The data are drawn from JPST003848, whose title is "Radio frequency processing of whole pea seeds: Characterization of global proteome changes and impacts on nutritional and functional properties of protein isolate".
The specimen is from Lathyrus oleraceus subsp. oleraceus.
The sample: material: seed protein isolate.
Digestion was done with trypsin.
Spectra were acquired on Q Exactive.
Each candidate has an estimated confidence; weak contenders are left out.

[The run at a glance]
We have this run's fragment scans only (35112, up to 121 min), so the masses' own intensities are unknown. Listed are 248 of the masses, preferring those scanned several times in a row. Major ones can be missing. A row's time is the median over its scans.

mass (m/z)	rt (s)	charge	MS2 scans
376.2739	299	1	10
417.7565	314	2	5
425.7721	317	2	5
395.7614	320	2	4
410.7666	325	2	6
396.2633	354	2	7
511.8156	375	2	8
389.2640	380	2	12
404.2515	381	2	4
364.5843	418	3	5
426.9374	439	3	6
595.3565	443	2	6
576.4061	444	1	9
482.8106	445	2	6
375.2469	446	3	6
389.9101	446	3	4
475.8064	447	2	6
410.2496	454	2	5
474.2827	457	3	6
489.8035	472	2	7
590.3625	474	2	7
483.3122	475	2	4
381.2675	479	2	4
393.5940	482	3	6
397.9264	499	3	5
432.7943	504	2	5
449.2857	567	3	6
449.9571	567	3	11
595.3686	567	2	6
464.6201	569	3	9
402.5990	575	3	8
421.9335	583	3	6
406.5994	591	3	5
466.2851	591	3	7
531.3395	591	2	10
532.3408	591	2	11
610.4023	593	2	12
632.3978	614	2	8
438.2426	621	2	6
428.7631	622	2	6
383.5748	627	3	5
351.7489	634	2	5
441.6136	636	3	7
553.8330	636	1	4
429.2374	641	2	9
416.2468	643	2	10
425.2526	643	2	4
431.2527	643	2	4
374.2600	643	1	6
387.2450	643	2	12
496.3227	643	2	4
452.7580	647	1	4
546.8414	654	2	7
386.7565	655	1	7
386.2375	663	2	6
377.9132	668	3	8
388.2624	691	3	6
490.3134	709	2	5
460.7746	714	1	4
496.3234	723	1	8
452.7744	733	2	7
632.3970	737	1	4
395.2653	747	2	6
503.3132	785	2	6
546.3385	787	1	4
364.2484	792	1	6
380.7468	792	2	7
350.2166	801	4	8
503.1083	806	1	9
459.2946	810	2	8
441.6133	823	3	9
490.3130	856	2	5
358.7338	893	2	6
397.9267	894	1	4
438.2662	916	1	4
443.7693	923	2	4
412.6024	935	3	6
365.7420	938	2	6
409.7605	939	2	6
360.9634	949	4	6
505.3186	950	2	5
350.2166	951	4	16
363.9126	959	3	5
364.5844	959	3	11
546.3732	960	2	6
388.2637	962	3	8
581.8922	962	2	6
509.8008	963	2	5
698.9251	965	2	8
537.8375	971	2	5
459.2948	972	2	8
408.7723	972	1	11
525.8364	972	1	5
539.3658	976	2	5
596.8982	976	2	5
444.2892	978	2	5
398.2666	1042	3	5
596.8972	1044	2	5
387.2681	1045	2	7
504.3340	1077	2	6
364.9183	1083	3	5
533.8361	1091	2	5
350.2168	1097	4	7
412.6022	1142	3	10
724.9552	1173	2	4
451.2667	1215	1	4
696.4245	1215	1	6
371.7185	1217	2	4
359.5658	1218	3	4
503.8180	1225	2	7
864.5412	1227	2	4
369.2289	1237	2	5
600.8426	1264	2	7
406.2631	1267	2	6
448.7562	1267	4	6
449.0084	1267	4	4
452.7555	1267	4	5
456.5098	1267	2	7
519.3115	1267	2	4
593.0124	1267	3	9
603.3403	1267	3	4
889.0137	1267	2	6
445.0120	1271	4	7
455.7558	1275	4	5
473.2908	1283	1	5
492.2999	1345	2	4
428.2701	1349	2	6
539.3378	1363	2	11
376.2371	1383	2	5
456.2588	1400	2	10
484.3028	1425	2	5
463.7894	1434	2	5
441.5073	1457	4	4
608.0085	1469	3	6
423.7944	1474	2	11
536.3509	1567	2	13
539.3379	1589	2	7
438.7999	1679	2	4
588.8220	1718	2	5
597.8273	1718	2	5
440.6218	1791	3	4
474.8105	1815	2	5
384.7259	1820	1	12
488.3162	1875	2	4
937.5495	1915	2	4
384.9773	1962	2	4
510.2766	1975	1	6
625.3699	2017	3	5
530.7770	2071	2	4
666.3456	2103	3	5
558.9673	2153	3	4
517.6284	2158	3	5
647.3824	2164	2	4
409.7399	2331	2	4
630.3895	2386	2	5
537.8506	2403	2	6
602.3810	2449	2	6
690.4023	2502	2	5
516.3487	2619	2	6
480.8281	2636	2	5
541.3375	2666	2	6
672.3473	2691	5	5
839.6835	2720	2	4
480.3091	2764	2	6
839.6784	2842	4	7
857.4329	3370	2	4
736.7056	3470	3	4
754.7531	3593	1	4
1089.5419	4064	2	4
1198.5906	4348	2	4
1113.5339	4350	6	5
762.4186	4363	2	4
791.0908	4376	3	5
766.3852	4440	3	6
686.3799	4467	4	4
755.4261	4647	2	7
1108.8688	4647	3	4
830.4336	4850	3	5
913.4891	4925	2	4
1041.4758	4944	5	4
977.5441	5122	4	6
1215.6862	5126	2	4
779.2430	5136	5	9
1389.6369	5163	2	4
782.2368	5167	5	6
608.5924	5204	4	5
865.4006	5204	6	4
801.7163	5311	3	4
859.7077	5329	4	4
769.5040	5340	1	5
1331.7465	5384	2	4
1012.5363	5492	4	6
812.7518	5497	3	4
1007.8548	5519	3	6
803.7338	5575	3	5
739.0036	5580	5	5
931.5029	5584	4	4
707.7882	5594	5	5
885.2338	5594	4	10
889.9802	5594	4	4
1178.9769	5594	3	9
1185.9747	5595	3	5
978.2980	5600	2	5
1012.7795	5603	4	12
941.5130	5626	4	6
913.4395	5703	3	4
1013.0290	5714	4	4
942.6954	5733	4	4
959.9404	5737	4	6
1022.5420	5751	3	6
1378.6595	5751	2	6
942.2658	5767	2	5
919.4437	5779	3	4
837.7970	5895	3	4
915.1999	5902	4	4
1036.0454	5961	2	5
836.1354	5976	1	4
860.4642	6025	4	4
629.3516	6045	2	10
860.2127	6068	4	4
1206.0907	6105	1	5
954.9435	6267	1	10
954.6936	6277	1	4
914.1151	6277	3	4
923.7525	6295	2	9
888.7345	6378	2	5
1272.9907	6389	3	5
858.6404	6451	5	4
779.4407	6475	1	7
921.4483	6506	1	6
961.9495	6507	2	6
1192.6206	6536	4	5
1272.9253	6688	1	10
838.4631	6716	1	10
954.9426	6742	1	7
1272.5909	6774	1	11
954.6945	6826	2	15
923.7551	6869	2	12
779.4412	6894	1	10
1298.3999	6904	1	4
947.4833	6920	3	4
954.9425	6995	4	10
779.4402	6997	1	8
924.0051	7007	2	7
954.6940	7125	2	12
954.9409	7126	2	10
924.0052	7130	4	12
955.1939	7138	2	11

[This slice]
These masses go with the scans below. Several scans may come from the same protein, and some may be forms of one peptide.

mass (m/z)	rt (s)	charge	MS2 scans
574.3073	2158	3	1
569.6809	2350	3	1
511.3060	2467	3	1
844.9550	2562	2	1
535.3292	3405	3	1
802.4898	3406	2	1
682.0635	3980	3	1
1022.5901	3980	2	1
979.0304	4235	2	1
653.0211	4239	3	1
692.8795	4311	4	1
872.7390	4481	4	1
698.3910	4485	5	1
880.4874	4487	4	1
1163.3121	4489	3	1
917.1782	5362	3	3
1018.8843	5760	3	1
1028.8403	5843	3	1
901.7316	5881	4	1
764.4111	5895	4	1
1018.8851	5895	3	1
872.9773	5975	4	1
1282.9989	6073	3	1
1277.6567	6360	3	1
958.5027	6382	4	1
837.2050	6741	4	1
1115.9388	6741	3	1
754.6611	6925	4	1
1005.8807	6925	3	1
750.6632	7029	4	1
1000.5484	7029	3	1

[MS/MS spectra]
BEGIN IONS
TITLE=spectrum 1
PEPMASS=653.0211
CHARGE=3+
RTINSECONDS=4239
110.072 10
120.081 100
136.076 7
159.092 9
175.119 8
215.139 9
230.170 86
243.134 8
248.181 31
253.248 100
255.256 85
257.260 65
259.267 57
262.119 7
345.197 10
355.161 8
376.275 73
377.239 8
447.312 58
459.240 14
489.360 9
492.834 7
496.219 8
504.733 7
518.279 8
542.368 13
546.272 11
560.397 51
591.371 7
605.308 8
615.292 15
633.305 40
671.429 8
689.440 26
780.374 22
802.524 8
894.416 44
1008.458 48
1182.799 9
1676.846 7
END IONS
Ion assignments: F immonium at 120.081; internal LE-CO at 215.139; cleaved tag at 230.170; internal LE at 243.134; internal FN at 262.119; b1 at 345.197; y1 at 376.275; y2 at 447.312; b2 at 459.240; a3 at 518.279; b3 at 546.272; y3 at 560.397; a4 at 605.308; b4-H2O at 615.292; b4 at 633.305; y4-H2O at 671.429; y4 at 689.440; b5 at 780.374; y5 at 802.524; b6 at 894.416; b7 at 1008.458
Candidates:
- (tmt)-DNSSFNNFLEIAK(tmt) 99%

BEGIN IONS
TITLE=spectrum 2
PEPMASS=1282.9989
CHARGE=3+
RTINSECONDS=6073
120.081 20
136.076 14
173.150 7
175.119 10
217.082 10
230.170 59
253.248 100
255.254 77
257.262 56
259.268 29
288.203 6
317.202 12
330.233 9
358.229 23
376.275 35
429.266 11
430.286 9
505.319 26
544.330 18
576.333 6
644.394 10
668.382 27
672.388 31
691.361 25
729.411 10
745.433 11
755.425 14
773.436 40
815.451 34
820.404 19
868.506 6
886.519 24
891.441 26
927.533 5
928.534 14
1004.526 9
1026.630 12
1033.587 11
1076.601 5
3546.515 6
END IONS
Ion assignments: F immonium at 120.081; Y immonium at 136.076; y1 at 175.119; cleaved tag at 230.170; y2 at 288.203; a1 at 330.233; b1 at 358.229; b2 at 429.266; b3 at 576.333; b4 at 691.361; b5 at 820.404; b6 at 891.441; b7 at 1004.526; y9-CH4SO at 1026.630
Candidates:
- (tmt)-QAFDEAISELDTLNEESYK(tmt)DSTLIM(ox)QLLR 90%

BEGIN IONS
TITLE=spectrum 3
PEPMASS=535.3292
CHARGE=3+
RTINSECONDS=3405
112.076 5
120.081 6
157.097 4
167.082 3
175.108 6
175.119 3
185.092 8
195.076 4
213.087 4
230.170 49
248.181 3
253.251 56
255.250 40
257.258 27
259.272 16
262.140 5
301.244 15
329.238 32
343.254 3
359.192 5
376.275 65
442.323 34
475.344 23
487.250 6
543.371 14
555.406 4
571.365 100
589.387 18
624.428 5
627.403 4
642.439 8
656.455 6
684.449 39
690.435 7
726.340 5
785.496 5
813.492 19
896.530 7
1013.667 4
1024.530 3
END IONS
Ion assignments: cleaved tag at 230.170; a1 at 301.244; b1 at 329.238; y1 at 376.275; b2 at 442.323; y2 at 475.344; a3 at 543.371; b3 at 571.365; y3 at 589.387; a4 at 656.455; b4 at 684.449; y4 at 690.435; a5 at 785.496; b5 at 813.492; b6-H2O at 896.530
Candidates:
- (tmt)-VLELETTNVK(tmt) 99%

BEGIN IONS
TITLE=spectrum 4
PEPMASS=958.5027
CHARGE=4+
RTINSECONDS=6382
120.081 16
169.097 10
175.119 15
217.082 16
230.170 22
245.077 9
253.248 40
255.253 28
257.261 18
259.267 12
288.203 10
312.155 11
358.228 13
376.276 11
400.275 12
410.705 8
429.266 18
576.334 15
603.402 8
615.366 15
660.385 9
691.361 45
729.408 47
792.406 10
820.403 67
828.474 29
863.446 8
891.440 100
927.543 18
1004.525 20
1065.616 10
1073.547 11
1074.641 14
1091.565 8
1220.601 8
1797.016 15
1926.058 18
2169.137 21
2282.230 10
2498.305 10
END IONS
Against scan 2, this peptide measures about 15.99 Da lighter. The peaks in common include that scan's b2, b3, b4, b5, b6, b7, y1 and y2.
Ion assignments: F immonium at 120.081; y1 at 175.119; internal SE at 217.082; cleaved tag at 230.170; internal DE at 245.077; y2 at 288.203; b1 at 358.228; b2 at 429.266; b3 at 576.334; y5 at 660.385; b4 at 691.361; a5 at 792.406; b5 at 820.403; a6 at 863.446; b6 at 891.440; b7 at 1004.525; b8-H2O at 1073.547; y9 at 1074.641; b8 at 1091.565; b9 at 1220.601; y13 at 1797.016; y14 at 1926.058; y16 at 2169.137; y17 at 2282.230; y19 at 2498.305
Candidates:
- (tmt)-QAFDEAISELDTLNEESYK(tmt)DSTLIMQLLR 99%
Probable second peptide in the scan: (tmt)-AVSQNVVPALESVFFDLNFTPNEFDSFDEVHGLYEGGIK(tmt) [z=5] - y1 at 376.276; b2 at 400.275; y4 at 603.402; b4 at 615.366; b5 at 729.408; b6 at 828.474; b7 at 927.543; y8 at 1065.616

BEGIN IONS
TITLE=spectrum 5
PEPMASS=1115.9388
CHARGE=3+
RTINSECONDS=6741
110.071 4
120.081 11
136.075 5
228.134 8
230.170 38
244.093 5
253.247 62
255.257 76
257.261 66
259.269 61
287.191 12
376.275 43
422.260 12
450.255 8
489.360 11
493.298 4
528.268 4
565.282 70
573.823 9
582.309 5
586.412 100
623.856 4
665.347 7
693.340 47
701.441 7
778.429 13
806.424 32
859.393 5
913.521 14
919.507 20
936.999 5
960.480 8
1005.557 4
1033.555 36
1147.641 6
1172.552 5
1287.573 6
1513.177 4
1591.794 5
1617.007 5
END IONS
Ion assignments: F immonium at 120.081; Y immonium at 136.075; internal LN at 228.134; cleaved tag at 230.170; internal DQ at 244.093; b1 at 287.191; y1 at 376.275; a2 at 422.260; b2 at 450.255; y2 at 489.360; b3 at 565.282; y3 at 586.412; a4 at 665.347; b4 at 693.340; y4 at 701.441; a5 at 778.429; b5 at 806.424; y6 at 913.521; b6 at 919.507; y14++ at 936.999; a7 at 1005.557; b7 at 1033.555
Candidates:
- (tmt)-GYDQLLNLVLDEAVEFLRDPDDPLK(tmt) 99%

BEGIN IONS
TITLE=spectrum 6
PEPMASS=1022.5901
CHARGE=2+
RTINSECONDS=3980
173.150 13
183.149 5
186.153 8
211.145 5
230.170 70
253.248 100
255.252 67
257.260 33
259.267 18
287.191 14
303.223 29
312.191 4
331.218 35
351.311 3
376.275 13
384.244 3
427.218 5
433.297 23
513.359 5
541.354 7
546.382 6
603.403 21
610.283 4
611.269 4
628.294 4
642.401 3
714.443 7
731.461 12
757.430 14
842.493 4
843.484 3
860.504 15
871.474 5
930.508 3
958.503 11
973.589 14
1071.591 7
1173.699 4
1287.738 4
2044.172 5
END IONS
Ion assignments: cleaved tag at 230.170; a1 at 303.223; internal PLT at 312.191; b1 at 331.218; y1 at 376.275; internal PLTD at 427.218; y2 at 433.297; a3 at 513.359; b3 at 541.354; y3 at 546.382; y4 at 603.403; internal PLTDNS at 628.294; b4 at 642.401; y5 at 731.461; b5 at 757.430; y6-H2O at 842.493; y6-NH3 at 843.484; y6 at 860.504; b6 at 871.474; a7 at 930.508; b7 at 958.503; y7 at 973.589; b8 at 1071.591; y9 at 1173.699; y10 at 1287.738; prec at 2044.172
Candidates:
- (tmt)-TPLTDNSIIEQGLGK(tmt) 99%

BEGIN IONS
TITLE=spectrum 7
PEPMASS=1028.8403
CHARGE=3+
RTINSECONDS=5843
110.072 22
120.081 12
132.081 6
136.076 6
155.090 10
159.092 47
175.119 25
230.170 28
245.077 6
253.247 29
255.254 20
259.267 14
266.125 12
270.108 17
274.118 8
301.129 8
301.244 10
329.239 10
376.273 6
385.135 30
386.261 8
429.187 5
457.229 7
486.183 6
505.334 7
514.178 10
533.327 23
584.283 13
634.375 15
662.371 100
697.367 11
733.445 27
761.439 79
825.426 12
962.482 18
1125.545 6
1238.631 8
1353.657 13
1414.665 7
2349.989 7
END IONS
Ion assignments: H immonium at 110.072; F immonium at 120.081; Y immonium at 136.076; W immonium at 159.092; y1 at 175.119; cleaved tag at 230.170; internal DE at 245.077; internal HQ at 266.125; internal PGD at 270.108; internal SW at 274.118; internal YH at 301.129; a1 at 301.244; b1 at 329.239; internal PGDD at 385.135; b2 at 386.261; internal YHQ at 429.187; a3 at 505.334; internal PGDDE at 514.178; b3 at 533.327; y4 at 584.283; a4 at 634.375; b4 at 662.371; y5 at 697.367; a5 at 733.445; b5 at 761.439; y6 at 825.426; y7 at 962.482; y8 at 1125.545; y9 at 1238.631; y10 at 1353.657; b12-H2O at 1414.665
Candidates:
- (tmt)-VGFEVPGDDEASWIDLYHQLFFDR 99%

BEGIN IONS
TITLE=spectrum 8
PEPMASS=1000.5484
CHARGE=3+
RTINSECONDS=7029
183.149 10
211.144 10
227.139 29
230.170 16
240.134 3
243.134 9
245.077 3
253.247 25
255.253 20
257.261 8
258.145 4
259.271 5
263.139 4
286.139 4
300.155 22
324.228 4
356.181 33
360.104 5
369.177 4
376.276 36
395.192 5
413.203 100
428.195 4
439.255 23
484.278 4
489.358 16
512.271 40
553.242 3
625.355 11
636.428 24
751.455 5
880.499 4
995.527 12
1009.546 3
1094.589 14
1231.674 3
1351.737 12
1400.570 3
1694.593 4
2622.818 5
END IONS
Ion assignments: internal PL-CO at 183.149; internal PL at 211.144; b2 at 227.139; cleaved tag at 230.170; internal SAV-H2O at 240.134; internal LE at 243.134; internal DE at 245.077; internal SAV at 258.145; internal EGV at 286.139; internal LEG at 300.155; internal PLL at 324.228; b3 at 356.181; internal DED at 360.104; y1 at 376.276; b4-H2O at 395.192; b4 at 413.203; internal PLLD at 439.255; a5 at 484.278; y2 at 489.358; b5 at 512.271; b6 at 625.355; y3 at 636.428; y4 at 751.455; y5 at 880.499; y6 at 995.527; y7 at 1094.589; y10 at 1351.737
Candidates:
- (ac)-ALEGVLLGMGNPLLDISAVVDEDFLK(tmt) 99%

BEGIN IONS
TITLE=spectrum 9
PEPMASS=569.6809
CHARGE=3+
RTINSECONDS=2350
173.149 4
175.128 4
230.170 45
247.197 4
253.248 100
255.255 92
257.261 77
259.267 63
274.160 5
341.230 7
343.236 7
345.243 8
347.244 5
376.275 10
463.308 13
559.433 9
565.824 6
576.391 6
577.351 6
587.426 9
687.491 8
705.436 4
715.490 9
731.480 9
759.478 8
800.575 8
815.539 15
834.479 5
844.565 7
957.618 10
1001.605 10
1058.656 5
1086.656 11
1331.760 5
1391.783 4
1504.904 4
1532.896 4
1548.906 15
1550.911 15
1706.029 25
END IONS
Ion assignments: cleaved tag at 230.170; y1 at 376.275; a1 at 559.433; y3 at 577.351; b1 at 587.426; b3 at 815.539; b8 at 1331.760
Candidates:
- (tmt)-K(tmt)LDSLDSNK(tmt) 90%

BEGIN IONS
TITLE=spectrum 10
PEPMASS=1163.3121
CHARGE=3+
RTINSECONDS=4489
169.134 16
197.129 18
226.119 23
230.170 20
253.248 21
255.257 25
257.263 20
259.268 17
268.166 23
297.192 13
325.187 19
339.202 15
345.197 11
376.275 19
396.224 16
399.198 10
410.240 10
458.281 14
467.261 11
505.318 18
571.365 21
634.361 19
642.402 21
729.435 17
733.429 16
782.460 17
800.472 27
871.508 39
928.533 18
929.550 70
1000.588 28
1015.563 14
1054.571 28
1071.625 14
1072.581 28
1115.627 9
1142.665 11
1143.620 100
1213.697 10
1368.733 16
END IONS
Ion assignments: internal PV-CO at 169.134; internal PV at 197.129; internal GAP at 226.119; cleaved tag at 230.170; internal APV at 268.166; internal PGAV at 325.187; internal AAPV at 339.202; b1 at 345.197; y1 at 376.275; internal PGAVA at 396.224; internal PVAAA at 410.240; b2 at 458.281; internal PGAVAA at 467.261; y2 at 505.318; b3 at 571.365; y3 at 634.361; b4 at 642.402; b5 at 729.435; y4 at 733.429; b6-H2O at 782.460; b6 at 800.472; b7 at 871.508; b8 at 928.533; y6 at 929.550; y7 at 1000.588; b9 at 1015.563; b10-H2O at 1054.571; y8 at 1071.625; b10 at 1072.581; y24-H2O++ at 1115.627; y9 at 1142.665; b11 at 1143.620; y10 at 1213.697; b14 at 1368.733
Candidates:
- (tmt)-DLIASAAGSGAPGAVAAAPVAAAGGAAAAAPVVEEK(tmt) 99%

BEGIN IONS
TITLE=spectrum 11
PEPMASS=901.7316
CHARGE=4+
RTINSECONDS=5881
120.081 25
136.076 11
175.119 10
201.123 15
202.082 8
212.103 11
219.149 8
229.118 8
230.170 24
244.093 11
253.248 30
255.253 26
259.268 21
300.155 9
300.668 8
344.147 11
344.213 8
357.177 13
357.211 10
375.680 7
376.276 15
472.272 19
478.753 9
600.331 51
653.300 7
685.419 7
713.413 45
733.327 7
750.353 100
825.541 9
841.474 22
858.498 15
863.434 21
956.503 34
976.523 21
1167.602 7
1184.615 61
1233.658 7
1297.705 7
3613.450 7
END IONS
Ion assignments: -
Candidates: unassigned

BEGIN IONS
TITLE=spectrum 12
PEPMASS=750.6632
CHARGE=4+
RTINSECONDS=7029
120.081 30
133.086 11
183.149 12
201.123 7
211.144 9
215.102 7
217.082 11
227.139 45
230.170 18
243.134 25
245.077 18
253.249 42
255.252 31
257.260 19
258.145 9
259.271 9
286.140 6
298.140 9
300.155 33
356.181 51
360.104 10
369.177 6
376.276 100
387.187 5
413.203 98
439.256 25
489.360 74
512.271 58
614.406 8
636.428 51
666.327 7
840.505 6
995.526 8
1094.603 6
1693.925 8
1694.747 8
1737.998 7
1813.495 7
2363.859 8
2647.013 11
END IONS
The same neutral mass as scan 8, at another charge and at about the same time. Recurring here: that scan's b3, b4, b5, y1, y2, y3, y6 and y7.
Ion assignments: F immonium at 120.081; internal PL-CO at 183.149; internal IS at 201.123; internal PL at 211.144; internal VD at 215.102; internal DE-CO at 217.082; b2 at 227.139; cleaved tag at 230.170; internal LE at 243.134; internal DE at 245.077; internal SAV at 258.145; internal EGV at 286.140; internal LEG at 300.155; b3 at 356.181; internal DED at 360.104; y1 at 376.276; internal DISA at 387.187; b4 at 413.203; internal PLLD at 439.256; y2 at 489.360; b5 at 512.271; y3 at 636.428; y6 at 995.526; y7 at 1094.603
Candidates:
- (ac)-ALEGVLLGMGNPLLDISAVVDEDFLK(tmt) 90%

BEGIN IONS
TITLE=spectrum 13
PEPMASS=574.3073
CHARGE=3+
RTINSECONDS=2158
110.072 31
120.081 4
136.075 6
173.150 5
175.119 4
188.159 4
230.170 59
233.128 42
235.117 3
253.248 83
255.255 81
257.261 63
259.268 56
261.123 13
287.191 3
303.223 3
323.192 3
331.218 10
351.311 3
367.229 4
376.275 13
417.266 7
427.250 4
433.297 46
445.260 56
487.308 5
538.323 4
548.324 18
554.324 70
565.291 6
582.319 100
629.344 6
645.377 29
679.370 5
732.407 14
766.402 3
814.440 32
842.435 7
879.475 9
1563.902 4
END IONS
Ion assignments: H immonium at 110.072; F immonium at 120.081; Y immonium at 136.075; cleaved tag at 230.170; internal PY-CO at 233.128; internal HP at 235.117; internal PY at 261.123; a1 at 303.223; y4++ at 323.192; b1 at 331.218; y1 at 376.275; a2 at 417.266; b2-H2O at 427.250; y2 at 433.297; b2 at 445.260; y3 at 548.324; a3 at 554.324; b3-NH3 at 565.291; b3 at 582.319; y4 at 645.377; b4 at 679.370; y5 at 732.407; a5 at 814.440; b5 at 842.435; y6 at 879.475
Candidates:
- (tmt)-TNHPYFSPDGK(tmt) 99%

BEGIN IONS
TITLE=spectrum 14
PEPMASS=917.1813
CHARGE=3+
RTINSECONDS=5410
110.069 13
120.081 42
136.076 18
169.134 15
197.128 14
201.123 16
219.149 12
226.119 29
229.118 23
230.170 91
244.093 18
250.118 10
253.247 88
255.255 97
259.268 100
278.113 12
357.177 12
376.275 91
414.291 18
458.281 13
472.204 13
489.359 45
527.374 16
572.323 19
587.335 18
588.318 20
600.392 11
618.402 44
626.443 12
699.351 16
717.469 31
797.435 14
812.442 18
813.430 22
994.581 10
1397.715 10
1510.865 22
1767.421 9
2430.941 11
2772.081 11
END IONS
Ion assignments: -
Candidates: no peptide assigned

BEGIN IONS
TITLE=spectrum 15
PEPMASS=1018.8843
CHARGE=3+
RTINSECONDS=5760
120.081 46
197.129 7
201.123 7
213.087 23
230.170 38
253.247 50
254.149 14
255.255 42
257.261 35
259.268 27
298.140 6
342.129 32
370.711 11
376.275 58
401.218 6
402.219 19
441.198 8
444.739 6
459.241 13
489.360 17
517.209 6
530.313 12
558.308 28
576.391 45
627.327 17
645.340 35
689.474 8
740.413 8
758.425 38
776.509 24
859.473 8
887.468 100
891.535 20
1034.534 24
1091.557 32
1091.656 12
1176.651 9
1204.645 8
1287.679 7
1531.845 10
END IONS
Ion assignments: F immonium at 120.081; internal SL at 201.123; internal PD at 213.087; cleaved tag at 230.170; internal PDE at 342.129; y1 at 376.275; b2 at 402.219; internal PDEV at 441.198; b3 at 459.241; y2 at 489.360; a4 at 530.313; b4 at 558.308; y3 at 576.391; b5-H2O at 627.327; b5 at 645.340; y4 at 689.474; b6-H2O at 740.413; b6 at 758.425; y5 at 776.509; a7 at 859.473; b7 at 887.468; y6 at 891.535; b8 at 1034.534; b9 at 1091.557; y8 at 1091.656; a10 at 1176.651; b10 at 1204.645; b11-H2O at 1287.679; y12 at 1531.845
Candidates:
- (tmt)-GN(deam)GVSLEFGLTAFPDEVSIDSLSIK(tmt) 98%

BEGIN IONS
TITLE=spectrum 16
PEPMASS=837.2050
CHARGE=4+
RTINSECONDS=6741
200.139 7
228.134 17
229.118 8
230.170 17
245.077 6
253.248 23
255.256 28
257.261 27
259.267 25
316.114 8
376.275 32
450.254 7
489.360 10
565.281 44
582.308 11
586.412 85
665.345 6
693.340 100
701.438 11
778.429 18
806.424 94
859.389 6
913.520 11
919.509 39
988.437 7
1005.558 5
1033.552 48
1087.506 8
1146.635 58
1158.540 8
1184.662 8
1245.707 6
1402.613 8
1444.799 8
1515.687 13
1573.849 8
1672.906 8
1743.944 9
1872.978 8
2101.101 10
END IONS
Same neutral mass as scan 5, at another charge and at about the same time. Shared peaks include that scan's b5, b6, b7, y1, y2, y3, y4 and y6.
Ion assignments: internal LN-CO at 200.139; internal LN at 228.134; internal LD at 229.118; cleaved tag at 230.170; internal DE at 245.077; internal DEA at 316.114; y1 at 376.275; b2 at 450.254; y2 at 489.360; b3 at 565.281; y3 at 586.412; a4 at 665.345; b4 at 693.340; y4 at 701.438; a5 at 778.429; b5 at 806.424; y6 at 913.520; b6 at 919.509; a7 at 1005.558; b7 at 1033.552; b8 at 1146.635; b9 at 1245.707; y10 at 1444.799; y11 at 1573.849; y12 at 1672.906; y13 at 1743.944; y14 at 1872.978; y16 at 2101.101
Candidates:
- (tmt)-GYDQLLNLVLDEAVEFLRDPDDPLK(tmt) 99%

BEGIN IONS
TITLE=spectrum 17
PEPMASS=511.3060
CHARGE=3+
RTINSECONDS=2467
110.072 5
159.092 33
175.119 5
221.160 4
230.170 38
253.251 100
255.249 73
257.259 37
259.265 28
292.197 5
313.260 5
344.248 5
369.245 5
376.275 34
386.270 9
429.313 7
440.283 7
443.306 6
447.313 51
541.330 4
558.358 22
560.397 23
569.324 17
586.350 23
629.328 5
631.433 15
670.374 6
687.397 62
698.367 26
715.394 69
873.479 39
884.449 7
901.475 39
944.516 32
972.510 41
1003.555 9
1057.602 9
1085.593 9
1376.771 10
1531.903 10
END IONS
Ion assignments: W immonium at 159.092; cleaved tag at 230.170; y1 at 376.275; b1 at 386.270; a2 at 429.313; b2-NH3 at 440.283; y2 at 447.313; a3 at 558.358; y3 at 560.397; b3-NH3 at 569.324; b3 at 586.350; y4 at 631.433; a4 at 687.397; b4-NH3 at 698.367; b4 at 715.394; a5 at 873.479; b5-NH3 at 884.449; b5 at 901.475; a6 at 944.516; b6 at 972.510; a7 at 1057.602; b7 at 1085.593; prec at 1531.903
Candidates:
- (tmt)-RAEEWALAK(tmt) 99%

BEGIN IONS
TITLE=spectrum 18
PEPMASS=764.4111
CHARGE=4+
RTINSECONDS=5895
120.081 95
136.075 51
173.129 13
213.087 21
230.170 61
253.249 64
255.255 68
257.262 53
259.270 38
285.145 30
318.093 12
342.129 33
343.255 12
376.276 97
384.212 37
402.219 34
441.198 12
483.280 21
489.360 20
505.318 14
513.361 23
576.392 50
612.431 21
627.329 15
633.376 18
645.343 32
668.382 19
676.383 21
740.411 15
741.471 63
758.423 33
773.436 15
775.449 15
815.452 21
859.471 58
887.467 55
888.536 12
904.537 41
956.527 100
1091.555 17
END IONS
The same neutral mass as scan 15, in a different charge state, but 2 min later. Recurring here: that scan's b2, b5, b6, b7, b9, y1, y2 and y3.
Ion assignments: F immonium at 120.081; cleaved tag at 230.170; internal PDE at 342.129; y1 at 376.276; b2-H2O at 384.212; b2 at 402.219; internal PDEV at 441.198; y2 at 489.360; y3 at 576.392; b5-H2O at 627.329; b5 at 645.343; b6-H2O at 740.411; b6 at 758.423; a7 at 859.471; b7 at 887.467; b9 at 1091.555
Candidates:
- (tmt)-GN(deam)GVSLEFGLTAFPDEVSIDSLSIK(tmt) 85%

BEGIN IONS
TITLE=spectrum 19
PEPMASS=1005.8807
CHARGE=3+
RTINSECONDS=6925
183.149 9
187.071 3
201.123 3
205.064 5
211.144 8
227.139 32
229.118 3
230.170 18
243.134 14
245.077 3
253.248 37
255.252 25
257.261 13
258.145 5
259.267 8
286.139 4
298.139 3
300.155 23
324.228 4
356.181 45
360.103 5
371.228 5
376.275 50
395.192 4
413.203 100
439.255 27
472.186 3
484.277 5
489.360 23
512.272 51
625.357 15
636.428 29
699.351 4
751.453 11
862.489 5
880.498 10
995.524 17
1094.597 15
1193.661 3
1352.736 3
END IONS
Relative to scan 12, the neutral mass is about 16.00 Da heavier. Shared peaks include scan 12's b3, b4, b5, y1, y2, y3, y6 and y7.
Ion assignments: internal PL-CO at 183.149; internal EG at 187.071; internal IS at 201.123; internal GM(ox) at 205.064; internal PL at 211.144; b2 at 227.139; internal LD at 229.118; cleaved tag at 230.170; internal LE at 243.134; internal DE at 245.077; internal SAV at 258.145; internal EGV at 286.139; internal LEG at 300.155; internal PLL at 324.228; b3 at 356.181; internal DED at 360.103; internal ISAV at 371.228; y1 at 376.275; b4-H2O at 395.192; b4 at 413.203; internal PLLD at 439.255; a5 at 484.277; y2 at 489.360; b5 at 512.272; b6 at 625.357; y3 at 636.428; y4 at 751.453; y5-H2O at 862.489; y5 at 880.498; y6 at 995.524; y7 at 1094.597; y8 at 1193.661
Candidates:
- (ac)-ALEGVLLGM(ox)GNPLLDISAVVDEDFLK(tmt) 99%

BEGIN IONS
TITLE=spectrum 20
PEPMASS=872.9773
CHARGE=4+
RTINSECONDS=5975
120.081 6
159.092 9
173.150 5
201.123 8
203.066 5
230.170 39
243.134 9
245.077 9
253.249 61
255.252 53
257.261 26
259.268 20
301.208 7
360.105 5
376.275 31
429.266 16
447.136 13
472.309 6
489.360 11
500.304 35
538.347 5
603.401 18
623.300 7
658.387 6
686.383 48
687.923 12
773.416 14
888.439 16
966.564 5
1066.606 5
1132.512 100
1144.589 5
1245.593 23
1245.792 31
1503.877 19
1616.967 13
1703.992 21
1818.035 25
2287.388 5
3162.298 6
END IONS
Ion assignments: W immonium at 159.092; internal SL at 201.123; internal SD at 203.066; cleaved tag at 230.170; internal LE at 243.134; internal DE at 245.077; b1 at 301.208; internal DED at 360.105; y1 at 376.275; b2 at 429.266; internal SDED at 447.136; a3 at 472.309; y2 at 489.360; b3 at 500.304; y5++ at 538.347; y3 at 603.401; a4 at 658.387; b4 at 686.383; y8++ at 687.923; b5 at 773.416; b6 at 888.439; b8 at 1132.512; b9 at 1245.593; y7 at 1245.792; y9 at 1503.877; y10 at 1616.967; y11 at 1703.992; y12 at 1818.035
Candidates:
- (tmt)-AQAWSDEDLLEALNSLEEGLK(tmt)DNIK(tmt) 99%

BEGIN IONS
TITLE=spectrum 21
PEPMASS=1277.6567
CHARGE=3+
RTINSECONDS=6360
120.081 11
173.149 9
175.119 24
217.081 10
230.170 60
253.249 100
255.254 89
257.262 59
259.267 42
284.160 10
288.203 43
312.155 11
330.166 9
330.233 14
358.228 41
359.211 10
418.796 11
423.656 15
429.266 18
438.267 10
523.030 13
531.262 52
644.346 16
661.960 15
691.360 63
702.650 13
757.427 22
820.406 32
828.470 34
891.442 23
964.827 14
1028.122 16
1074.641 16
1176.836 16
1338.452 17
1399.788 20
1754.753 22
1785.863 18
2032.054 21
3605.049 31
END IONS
The same neutral mass as scan 4, in a different charge state and at about the same time. Shared peaks include that scan's b1, b2, b4, b5, b6, y1, y2 and y9.
Ion assignments: F immonium at 120.081; y1 at 175.119; cleaved tag at 230.170; y2 at 288.203; internal ISE-H2O at 312.155; internal ISE at 330.166; a1 at 330.233; b1 at 358.228; b2 at 429.266; b4 at 691.360; b5 at 820.406; b6 at 891.442; y9 at 1074.641
Candidates:
- (tmt)-QAFDEAISELDTLNEESYK(tmt)DSTLIMQLLR 90%

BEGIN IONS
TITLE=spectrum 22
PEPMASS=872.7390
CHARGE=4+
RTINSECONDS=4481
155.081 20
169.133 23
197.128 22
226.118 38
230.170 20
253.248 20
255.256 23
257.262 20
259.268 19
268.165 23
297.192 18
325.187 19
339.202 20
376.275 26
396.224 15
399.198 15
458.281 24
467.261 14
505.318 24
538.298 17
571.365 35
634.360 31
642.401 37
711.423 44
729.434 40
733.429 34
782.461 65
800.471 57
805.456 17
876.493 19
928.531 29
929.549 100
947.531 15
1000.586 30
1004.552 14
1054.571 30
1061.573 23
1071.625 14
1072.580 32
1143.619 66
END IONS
Same neutral mass as scan 10, at another charge and at about the same time. The peaks in common include scan 10's b11, y1, y2, y3, y4, y6, y7 and y8.
Ion assignments: internal PG at 155.081; internal PV-CO at 169.133; internal PV at 197.128; internal GAP at 226.118; cleaved tag at 230.170; internal APV at 268.165; internal PGAV at 325.187; internal AAPV at 339.202; y1 at 376.275; internal PGAVA at 396.224; b2 at 458.281; internal PGAVAA at 467.261; y2 at 505.318; b3 at 571.365; y3 at 634.360; b4 at 642.401; b5-H2O at 711.423; b5 at 729.434; y4 at 733.429; b6-H2O at 782.461; b6 at 800.471; b8 at 928.531; y6 at 929.549; y7 at 1000.586; b10-H2O at 1054.571; y8 at 1071.625; b10 at 1072.580; b11 at 1143.619
Candidates:
- (tmt)-DLIASAAGSGAPGAVAAAPVAAAGGAAAAAPVVEEK(tmt) 90%

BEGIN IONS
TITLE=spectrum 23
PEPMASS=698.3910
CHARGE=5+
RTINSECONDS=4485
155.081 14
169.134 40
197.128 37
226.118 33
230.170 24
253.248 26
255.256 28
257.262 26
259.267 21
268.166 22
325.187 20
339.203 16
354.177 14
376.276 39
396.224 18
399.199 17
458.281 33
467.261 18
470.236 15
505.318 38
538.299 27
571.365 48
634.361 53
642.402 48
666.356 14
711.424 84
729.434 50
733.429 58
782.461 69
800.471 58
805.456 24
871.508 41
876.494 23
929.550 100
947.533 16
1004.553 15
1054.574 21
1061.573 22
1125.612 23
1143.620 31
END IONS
The same neutral mass as scan 10, in a different charge state and at about the same time. Shared peaks include scan 10's b6, b7, b11, y1, y2, y3, y4 and y6.
Ion assignments: internal PG at 155.081; internal PV-CO at 169.134; internal PV at 197.128; internal GAP at 226.118; cleaved tag at 230.170; internal APV at 268.166; internal PGAV at 325.187; internal AAPV at 339.203; y1 at 376.276; internal PGAVA at 396.224; b2 at 458.281; internal PGAVAA at 467.261; y2 at 505.318; b3 at 571.365; y3 at 634.361; b4 at 642.402; b5-H2O at 711.424; b5 at 729.434; y4 at 733.429; b6-H2O at 782.461; b6 at 800.471; b7 at 871.508; y6 at 929.550; b10-H2O at 1054.574; b11-H2O at 1125.612; b11 at 1143.620
Candidates:
- (tmt)-DLIASAAGSGAPGAVAAAPVAAAGGAAAAAPVVEEK(tmt) 90%

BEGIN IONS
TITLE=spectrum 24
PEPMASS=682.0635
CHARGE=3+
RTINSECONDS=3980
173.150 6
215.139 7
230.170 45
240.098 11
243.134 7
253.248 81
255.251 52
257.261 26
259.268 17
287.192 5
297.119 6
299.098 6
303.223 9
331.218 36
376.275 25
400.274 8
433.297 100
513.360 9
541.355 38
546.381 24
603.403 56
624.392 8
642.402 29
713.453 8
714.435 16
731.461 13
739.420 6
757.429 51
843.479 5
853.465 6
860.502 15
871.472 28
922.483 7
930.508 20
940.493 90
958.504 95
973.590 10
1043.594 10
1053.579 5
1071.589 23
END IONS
Same neutral mass as scan 6, in a different charge state and at about the same time. Recurring here: scan 6's b8, y1, y2, y3, y4, y5, y6 and y7.
Ion assignments: internal LT at 215.139; cleaved tag at 230.170; internal IE at 243.134; a1 at 303.223; b1 at 331.218; y1 at 376.275; a2 at 400.274; y2 at 433.297; a3 at 513.360; b3 at 541.355; y3 at 546.381; y4 at 603.403; b4-H2O at 624.392; b4 at 642.402; y5-NH3 at 714.435; y5 at 731.461; b5-H2O at 739.420; b5 at 757.429; y6-NH3 at 843.479; b6-H2O at 853.465; y6 at 860.502; b6 at 871.472; a7 at 930.508; b7-H2O at 940.493; b7 at 958.504; y7 at 973.590; a8 at 1043.594; b8-H2O at 1053.579; b8 at 1071.589
Candidates:
- (tmt)-TPLTDNSIIEQGLGK(tmt) 99%

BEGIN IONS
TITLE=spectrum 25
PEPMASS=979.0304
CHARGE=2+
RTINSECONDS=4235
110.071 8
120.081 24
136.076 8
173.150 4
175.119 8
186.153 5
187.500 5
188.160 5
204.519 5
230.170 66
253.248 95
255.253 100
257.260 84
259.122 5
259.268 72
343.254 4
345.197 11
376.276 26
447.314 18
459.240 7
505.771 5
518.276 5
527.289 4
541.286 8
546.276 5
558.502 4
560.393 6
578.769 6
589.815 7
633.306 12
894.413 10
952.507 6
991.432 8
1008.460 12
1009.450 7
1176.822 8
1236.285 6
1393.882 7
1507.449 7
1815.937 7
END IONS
The same neutral mass as scan 1, at another charge and at about the same time. Shared peaks include that scan's b2, b3, b4, b6, b7, y1, y2 and y3.
Ion assignments: F immonium at 120.081; cleaved tag at 230.170; b1 at 345.197; y1 at 376.276; y2 at 447.314; b2 at 459.240; a3 at 518.276; b3 at 546.276; y3 at 560.393; b4 at 633.306; b6 at 894.413; b7-NH3 at 991.432; b7 at 1008.460
Candidates:
- (tmt)-DNSSFNNFLEIAK(tmt) 99%

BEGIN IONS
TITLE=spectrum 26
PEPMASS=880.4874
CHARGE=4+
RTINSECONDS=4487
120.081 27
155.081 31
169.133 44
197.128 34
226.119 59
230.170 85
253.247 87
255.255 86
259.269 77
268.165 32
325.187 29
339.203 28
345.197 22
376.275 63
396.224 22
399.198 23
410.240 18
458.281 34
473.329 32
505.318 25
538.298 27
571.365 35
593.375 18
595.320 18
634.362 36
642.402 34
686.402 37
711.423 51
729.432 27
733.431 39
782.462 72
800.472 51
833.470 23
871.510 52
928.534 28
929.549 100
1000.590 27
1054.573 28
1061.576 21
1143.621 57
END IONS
Ion assignments: internal GAP at 226.119; cleaved tag at 230.170; internal APV at 268.165; internal PGAV at 325.187; internal AAPV at 339.203; b1 at 345.197; y1 at 376.275; internal PGAVA at 396.224; internal PVAAA at 410.240; b2 at 458.281; y2 at 505.318; b3 at 571.365; y3 at 634.362; b4 at 642.402; b5-H2O at 711.423; b5 at 729.432; y4 at 733.431; y6 at 929.549; y7 at 1000.590
Candidates:
- (tmt)-DLIASVAGSGAPGAVAAAPVAAAGGAAAAAPVVEEK(tmt) selected as M+3 85%
- (tmt)-DLIASAVGSGAPGAVAAAPVAAAGGAAAAAPVVEEK(tmt) selected as M+3 5%

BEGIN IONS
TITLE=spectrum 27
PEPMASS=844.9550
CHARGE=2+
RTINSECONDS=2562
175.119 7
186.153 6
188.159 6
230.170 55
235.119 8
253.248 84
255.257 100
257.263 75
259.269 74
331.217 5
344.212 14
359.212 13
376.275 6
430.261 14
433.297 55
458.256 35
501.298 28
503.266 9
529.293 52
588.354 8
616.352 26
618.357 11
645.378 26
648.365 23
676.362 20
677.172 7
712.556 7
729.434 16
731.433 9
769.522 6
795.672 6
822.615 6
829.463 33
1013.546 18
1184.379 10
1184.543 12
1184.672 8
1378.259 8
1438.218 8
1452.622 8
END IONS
Ion assignments: cleaved tag at 230.170; b1 at 344.212; y1 at 376.275; a2 at 430.261; y2 at 433.297; b2 at 458.256; a3 at 501.298; b3 at 529.293; y4 at 645.378; a4 at 648.365; b4 at 676.362; y6 at 829.463; y8 at 1013.546
Candidates:
- (tmt)-NNAFPSPSPDGK(tmt) 99%

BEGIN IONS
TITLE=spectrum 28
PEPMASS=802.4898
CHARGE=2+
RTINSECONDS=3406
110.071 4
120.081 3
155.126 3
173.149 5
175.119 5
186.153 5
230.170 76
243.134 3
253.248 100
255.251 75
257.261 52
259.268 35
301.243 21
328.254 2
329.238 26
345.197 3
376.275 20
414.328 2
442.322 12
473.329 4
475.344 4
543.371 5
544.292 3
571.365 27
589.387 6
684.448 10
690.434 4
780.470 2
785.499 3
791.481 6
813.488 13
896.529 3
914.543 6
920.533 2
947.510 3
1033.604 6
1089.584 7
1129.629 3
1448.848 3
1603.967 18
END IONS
The same neutral mass as scan 3, at another charge and at about the same time. Shared peaks include scan 3's b2, b3, b4, b5, y1, y2, y3 and y4.
Ion assignments: cleaved tag at 230.170; a1 at 301.243; b1 at 329.238; y1 at 376.275; a2 at 414.328; b2 at 442.322; y2 at 475.344; a3 at 543.371; b3 at 571.365; y3 at 589.387; b4 at 684.448; y4 at 690.434; a5 at 785.499; y5 at 791.481; b5 at 813.488; b6-H2O at 896.529; b6 at 914.543; y6 at 920.533; y7 at 1033.604; b8 at 1129.629; prec at 1603.967
Candidates:
- (tmt)-VLELETTNVK(tmt) 99%

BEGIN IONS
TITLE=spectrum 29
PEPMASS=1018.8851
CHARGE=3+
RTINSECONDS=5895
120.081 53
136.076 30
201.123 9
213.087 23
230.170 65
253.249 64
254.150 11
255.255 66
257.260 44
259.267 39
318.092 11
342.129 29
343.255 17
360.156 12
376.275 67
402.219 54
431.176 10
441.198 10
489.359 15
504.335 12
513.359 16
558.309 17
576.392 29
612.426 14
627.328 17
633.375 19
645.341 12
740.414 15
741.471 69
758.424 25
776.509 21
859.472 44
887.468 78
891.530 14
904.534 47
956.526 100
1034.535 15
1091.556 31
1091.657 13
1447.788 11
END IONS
The same precursor as scan 15, but 2 min later. Shared peaks include scan 15's b8, b9, y1, y2, y3, y5, y6 and y8.
Ion assignments: F immonium at 120.081; cleaved tag at 230.170; internal PDE at 342.129; internal FPD at 360.156; y1 at 376.275; b2 at 402.219; internal DEVS at 431.176; internal PDEV at 441.198; y2 at 489.359; b4 at 558.309; y3 at 576.392; b5-H2O at 627.328; b5 at 645.341; b6-H2O at 740.414; b6 at 758.424; y5 at 776.509; a7 at 859.472; b7 at 887.468; y6 at 891.530; b8 at 1034.535; b9 at 1091.556; y8 at 1091.657
Candidates:
- (tmt)-GN(deam)GVSLEFGLTAFPDEVSIDSLSIK(tmt) 98%

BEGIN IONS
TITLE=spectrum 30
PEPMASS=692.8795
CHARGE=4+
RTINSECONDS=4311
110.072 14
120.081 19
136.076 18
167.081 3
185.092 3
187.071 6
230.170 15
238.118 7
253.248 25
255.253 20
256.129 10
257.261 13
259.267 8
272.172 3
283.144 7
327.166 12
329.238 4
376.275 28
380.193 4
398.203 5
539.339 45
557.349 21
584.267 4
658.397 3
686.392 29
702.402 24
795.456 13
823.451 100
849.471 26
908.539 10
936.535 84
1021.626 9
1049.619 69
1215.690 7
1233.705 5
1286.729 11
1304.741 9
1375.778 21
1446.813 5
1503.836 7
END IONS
Ion assignments: H immonium at 110.072; F immonium at 120.081; Y immonium at 136.076; internal PS-H2O at 167.081; internal PS at 185.092; internal GE at 187.071; cleaved tag at 230.170; internal PSA-H2O at 238.118; internal PSA at 256.129; internal PSAA at 327.166; b1 at 329.238; y1 at 376.275; internal EHL at 380.193; internal PSAAA at 398.203; y2 at 539.339; b3 at 557.349; a4 at 658.397; b4 at 686.392; y3 at 702.402; a5 at 795.456; b5 at 823.451; y4 at 849.471; a6 at 908.539; b6 at 936.535; a7 at 1021.626; b7 at 1049.619; b9-H2O at 1215.690; b9 at 1233.705; b10-H2O at 1286.729; b10 at 1304.741; b11 at 1375.778; b12 at 1446.813; b13 at 1503.836
Candidates:
- (tmt)-VIDEHLIPSAAAGESTVFYYK(tmt) 99%

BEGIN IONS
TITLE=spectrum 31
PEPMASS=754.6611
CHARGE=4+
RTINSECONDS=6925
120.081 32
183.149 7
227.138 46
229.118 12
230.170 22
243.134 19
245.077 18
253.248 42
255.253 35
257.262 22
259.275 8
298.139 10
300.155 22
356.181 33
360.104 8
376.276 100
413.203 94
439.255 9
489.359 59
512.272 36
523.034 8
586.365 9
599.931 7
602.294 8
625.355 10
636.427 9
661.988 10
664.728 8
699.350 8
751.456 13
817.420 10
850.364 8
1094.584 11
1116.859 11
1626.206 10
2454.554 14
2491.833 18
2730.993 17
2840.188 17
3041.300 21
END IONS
The same neutral mass as scan 19, in a different charge state and at about the same time. Recurring here: scan 19's b4, b5, b6, y1, y2, y3, y4 and y7.
Ion assignments: F immonium at 120.081; b2 at 227.138; internal LD at 229.118; cleaved tag at 230.170; internal LE at 243.134; internal DE at 245.077; internal LEG at 300.155; b3 at 356.181; internal DED at 360.104; y1 at 376.276; b4 at 413.203; internal PLLD at 439.255; y2 at 489.359; b5 at 512.272; b6 at 625.355; y3 at 636.427; y4 at 751.456; y7 at 1094.584
Candidates:
- (ac)-ALEGVLLGM(ox)GNPLLDISAVVDEDFLK(tmt) 90%

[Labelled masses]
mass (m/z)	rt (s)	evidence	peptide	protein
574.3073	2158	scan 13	(tmt)-TNHPYFSPDGK(tmt)	DPP6 N-terminal domain-like protein (A0A9D4WS58)
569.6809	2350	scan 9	(tmt)-K(tmt)LDSLDSNK(tmt)	peptidylprolyl isomerase (A0A9D4XQM5)
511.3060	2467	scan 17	(tmt)-RAEEWALAK(tmt)	60S ribosomal protein L7-4 (A0A9D4VZF6)
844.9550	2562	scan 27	(tmt)-NNAFPSPSPDGK(tmt)	DPP6 N-terminal domain-like protein (A0A9D4WS58)
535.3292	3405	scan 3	(tmt)-VLELETTNVK(tmt)	peptidylprolyl isomerase (A0A9D4XQM5)
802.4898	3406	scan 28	(tmt)-VLELETTNVK(tmt)	peptidylprolyl isomerase (A0A9D4XQM5)
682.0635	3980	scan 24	(tmt)-TPLTDNSIIEQGLGK(tmt)	60S ribosomal protein L7-4 (A0A9D4VZF6)
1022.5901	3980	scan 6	(tmt)-TPLTDNSIIEQGLGK(tmt)	60S ribosomal protein L7-4 (A0A9D4VZF6)
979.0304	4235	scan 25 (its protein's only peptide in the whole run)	(tmt)-DNSSFNNFLEIAK(tmt)	IAA-amino acid hydrolase ILR1-like 1 (A0A9D5ASI2) (rests on one peptide)
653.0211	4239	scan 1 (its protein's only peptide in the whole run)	(tmt)-DNSSFNNFLEIAK(tmt)	IAA-amino acid hydrolase ILR1-like 1 (A0A9D5ASI2) (rests on one peptide)
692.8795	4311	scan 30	(tmt)-VIDEHLIPSAAAGESTVFYYK(tmt)	14-3-3 domain-containing protein (A0A9D4X6D3)
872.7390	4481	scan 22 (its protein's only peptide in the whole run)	(tmt)-DLIASAAGSGAPGAVAAAPVAAAGGAAAAAPVVEEK(tmt)	60S acidic ribosomal protein P1 (A0A9D4XNN1) (rests on one peptide)
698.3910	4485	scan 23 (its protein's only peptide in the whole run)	(tmt)-DLIASAAGSGAPGAVAAAPVAAAGGAAAAAPVVEEK(tmt)	60S acidic ribosomal protein P1 (A0A9D4XNN1) (rests on one peptide)
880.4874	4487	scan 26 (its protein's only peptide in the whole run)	(tmt)-DLIASVAGSGAPGAVAAAPVAAAGGAAAAAPVVEEK(tmt) selected as M+3	a variant or close relative of 60S acidic ribosomal protein P1 (A0A9D4XNN1) (rests on one peptide)
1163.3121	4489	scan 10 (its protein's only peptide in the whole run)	(tmt)-DLIASAAGSGAPGAVAAAPVAAAGGAAAAAPVVEEK(tmt)	60S acidic ribosomal protein P1 (A0A9D4XNN1) (rests on one peptide)
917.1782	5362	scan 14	no label	-
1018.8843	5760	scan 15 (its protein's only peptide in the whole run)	(tmt)-GN(deam)GVSLEFGLTAFPDEVSIDSLSIK(tmt)	Mitochondrial glycoprotein (A0A9D4XZC5) (rests on one peptide)
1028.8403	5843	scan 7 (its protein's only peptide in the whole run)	(tmt)-VGFEVPGDDEASWIDLYHQLFFDR	ATP-dependent Clp protease proteolytic subunit (A0A9D4XEE2) (rests on one peptide)
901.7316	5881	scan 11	no label	-
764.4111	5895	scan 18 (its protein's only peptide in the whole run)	(tmt)-GN(deam)GVSLEFGLTAFPDEVSIDSLSIK(tmt)	Mitochondrial glycoprotein (A0A9D4XZC5) (rests on one peptide)
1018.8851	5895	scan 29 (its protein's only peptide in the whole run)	(tmt)-GN(deam)GVSLEFGLTAFPDEVSIDSLSIK(tmt)	Mitochondrial glycoprotein (A0A9D4XZC5) (rests on one peptide)
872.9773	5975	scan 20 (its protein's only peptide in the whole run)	(tmt)-AQAWSDEDLLEALNSLEEGLK(tmt)DNIK(tmt)	V-type proton ATPase subunit H (A0A9D5AQX7) (rests on one peptide)
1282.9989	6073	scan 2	(tmt)-QAFDEAISELDTLNEESYK(tmt)DSTLIM(ox)QLLR	14-3-3 domain-containing protein (A0A9D4X6D3)
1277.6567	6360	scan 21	(tmt)-QAFDEAISELDTLNEESYK(tmt)DSTLIMQLLR	14-3-3 domain-containing protein (A0A9D4X6D3)
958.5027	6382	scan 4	(tmt)-QAFDEAISELDTLNEESYK(tmt)DSTLIMQLLR	14-3-3 domain-containing protein (A0A9D4X6D3)
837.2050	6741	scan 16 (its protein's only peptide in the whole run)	(tmt)-GYDQLLNLVLDEAVEFLRDPDDPLK(tmt)	Sm-like protein lsm7 (A0A9D5AR30) (rests on one peptide)
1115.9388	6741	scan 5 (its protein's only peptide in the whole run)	(tmt)-GYDQLLNLVLDEAVEFLRDPDDPLK(tmt)	Sm-like protein lsm7 (A0A9D5AR30) (rests on one peptide)
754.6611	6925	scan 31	(ac)-ALEGVLLGM(ox)GNPLLDISAVVDEDFLK(tmt)	Adenosine kinase (A0A9D5A7P3)
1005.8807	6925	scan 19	(ac)-ALEGVLLGM(ox)GNPLLDISAVVDEDFLK(tmt)	Adenosine kinase (A0A9D5A7P3)
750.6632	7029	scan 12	(ac)-ALEGVLLGMGNPLLDISAVVDEDFLK(tmt)	Adenosine kinase (A0A9D5A7P3)
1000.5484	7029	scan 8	(ac)-ALEGVLLGMGNPLLDISAVVDEDFLK(tmt)	Adenosine kinase (A0A9D5A7P3)

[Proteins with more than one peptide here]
- Scans 2, 4, 21 and 30: 2 peptides of 14-3-3 domain-containing protein (KIW84_057614, A0A9D4X6D3). These scans cover residues 106-126 and 200-228 of its 261 residues.
- Scans 3, 9 and 28: 2 peptides of peptidylprolyl isomerase (KIW84_046116, A0A9D4XQM5). These scans cover residues 477-486 and 552-560 of its 575 residues.
- Scans 6, 17 and 24: 2 peptides of 60S ribosomal protein L7-4 (KIW84_076895, A0A9D4VZF6). These scans cover residues 19-27 and 162-176 of its 243 residues.
- Scans 10, 22, 23 and 26: 2 peptides of 60S acidic ribosomal protein P1 (KIW84_030067, A0A9D4XNN1) or of its close relatives.
- Scans 13 and 27: 2 peptides of DPP6 N-terminal domain-like protein (KIW84_052592, A0A9D4WS58). These scans cover residues 494-505 and 592-602 of its 697 residues.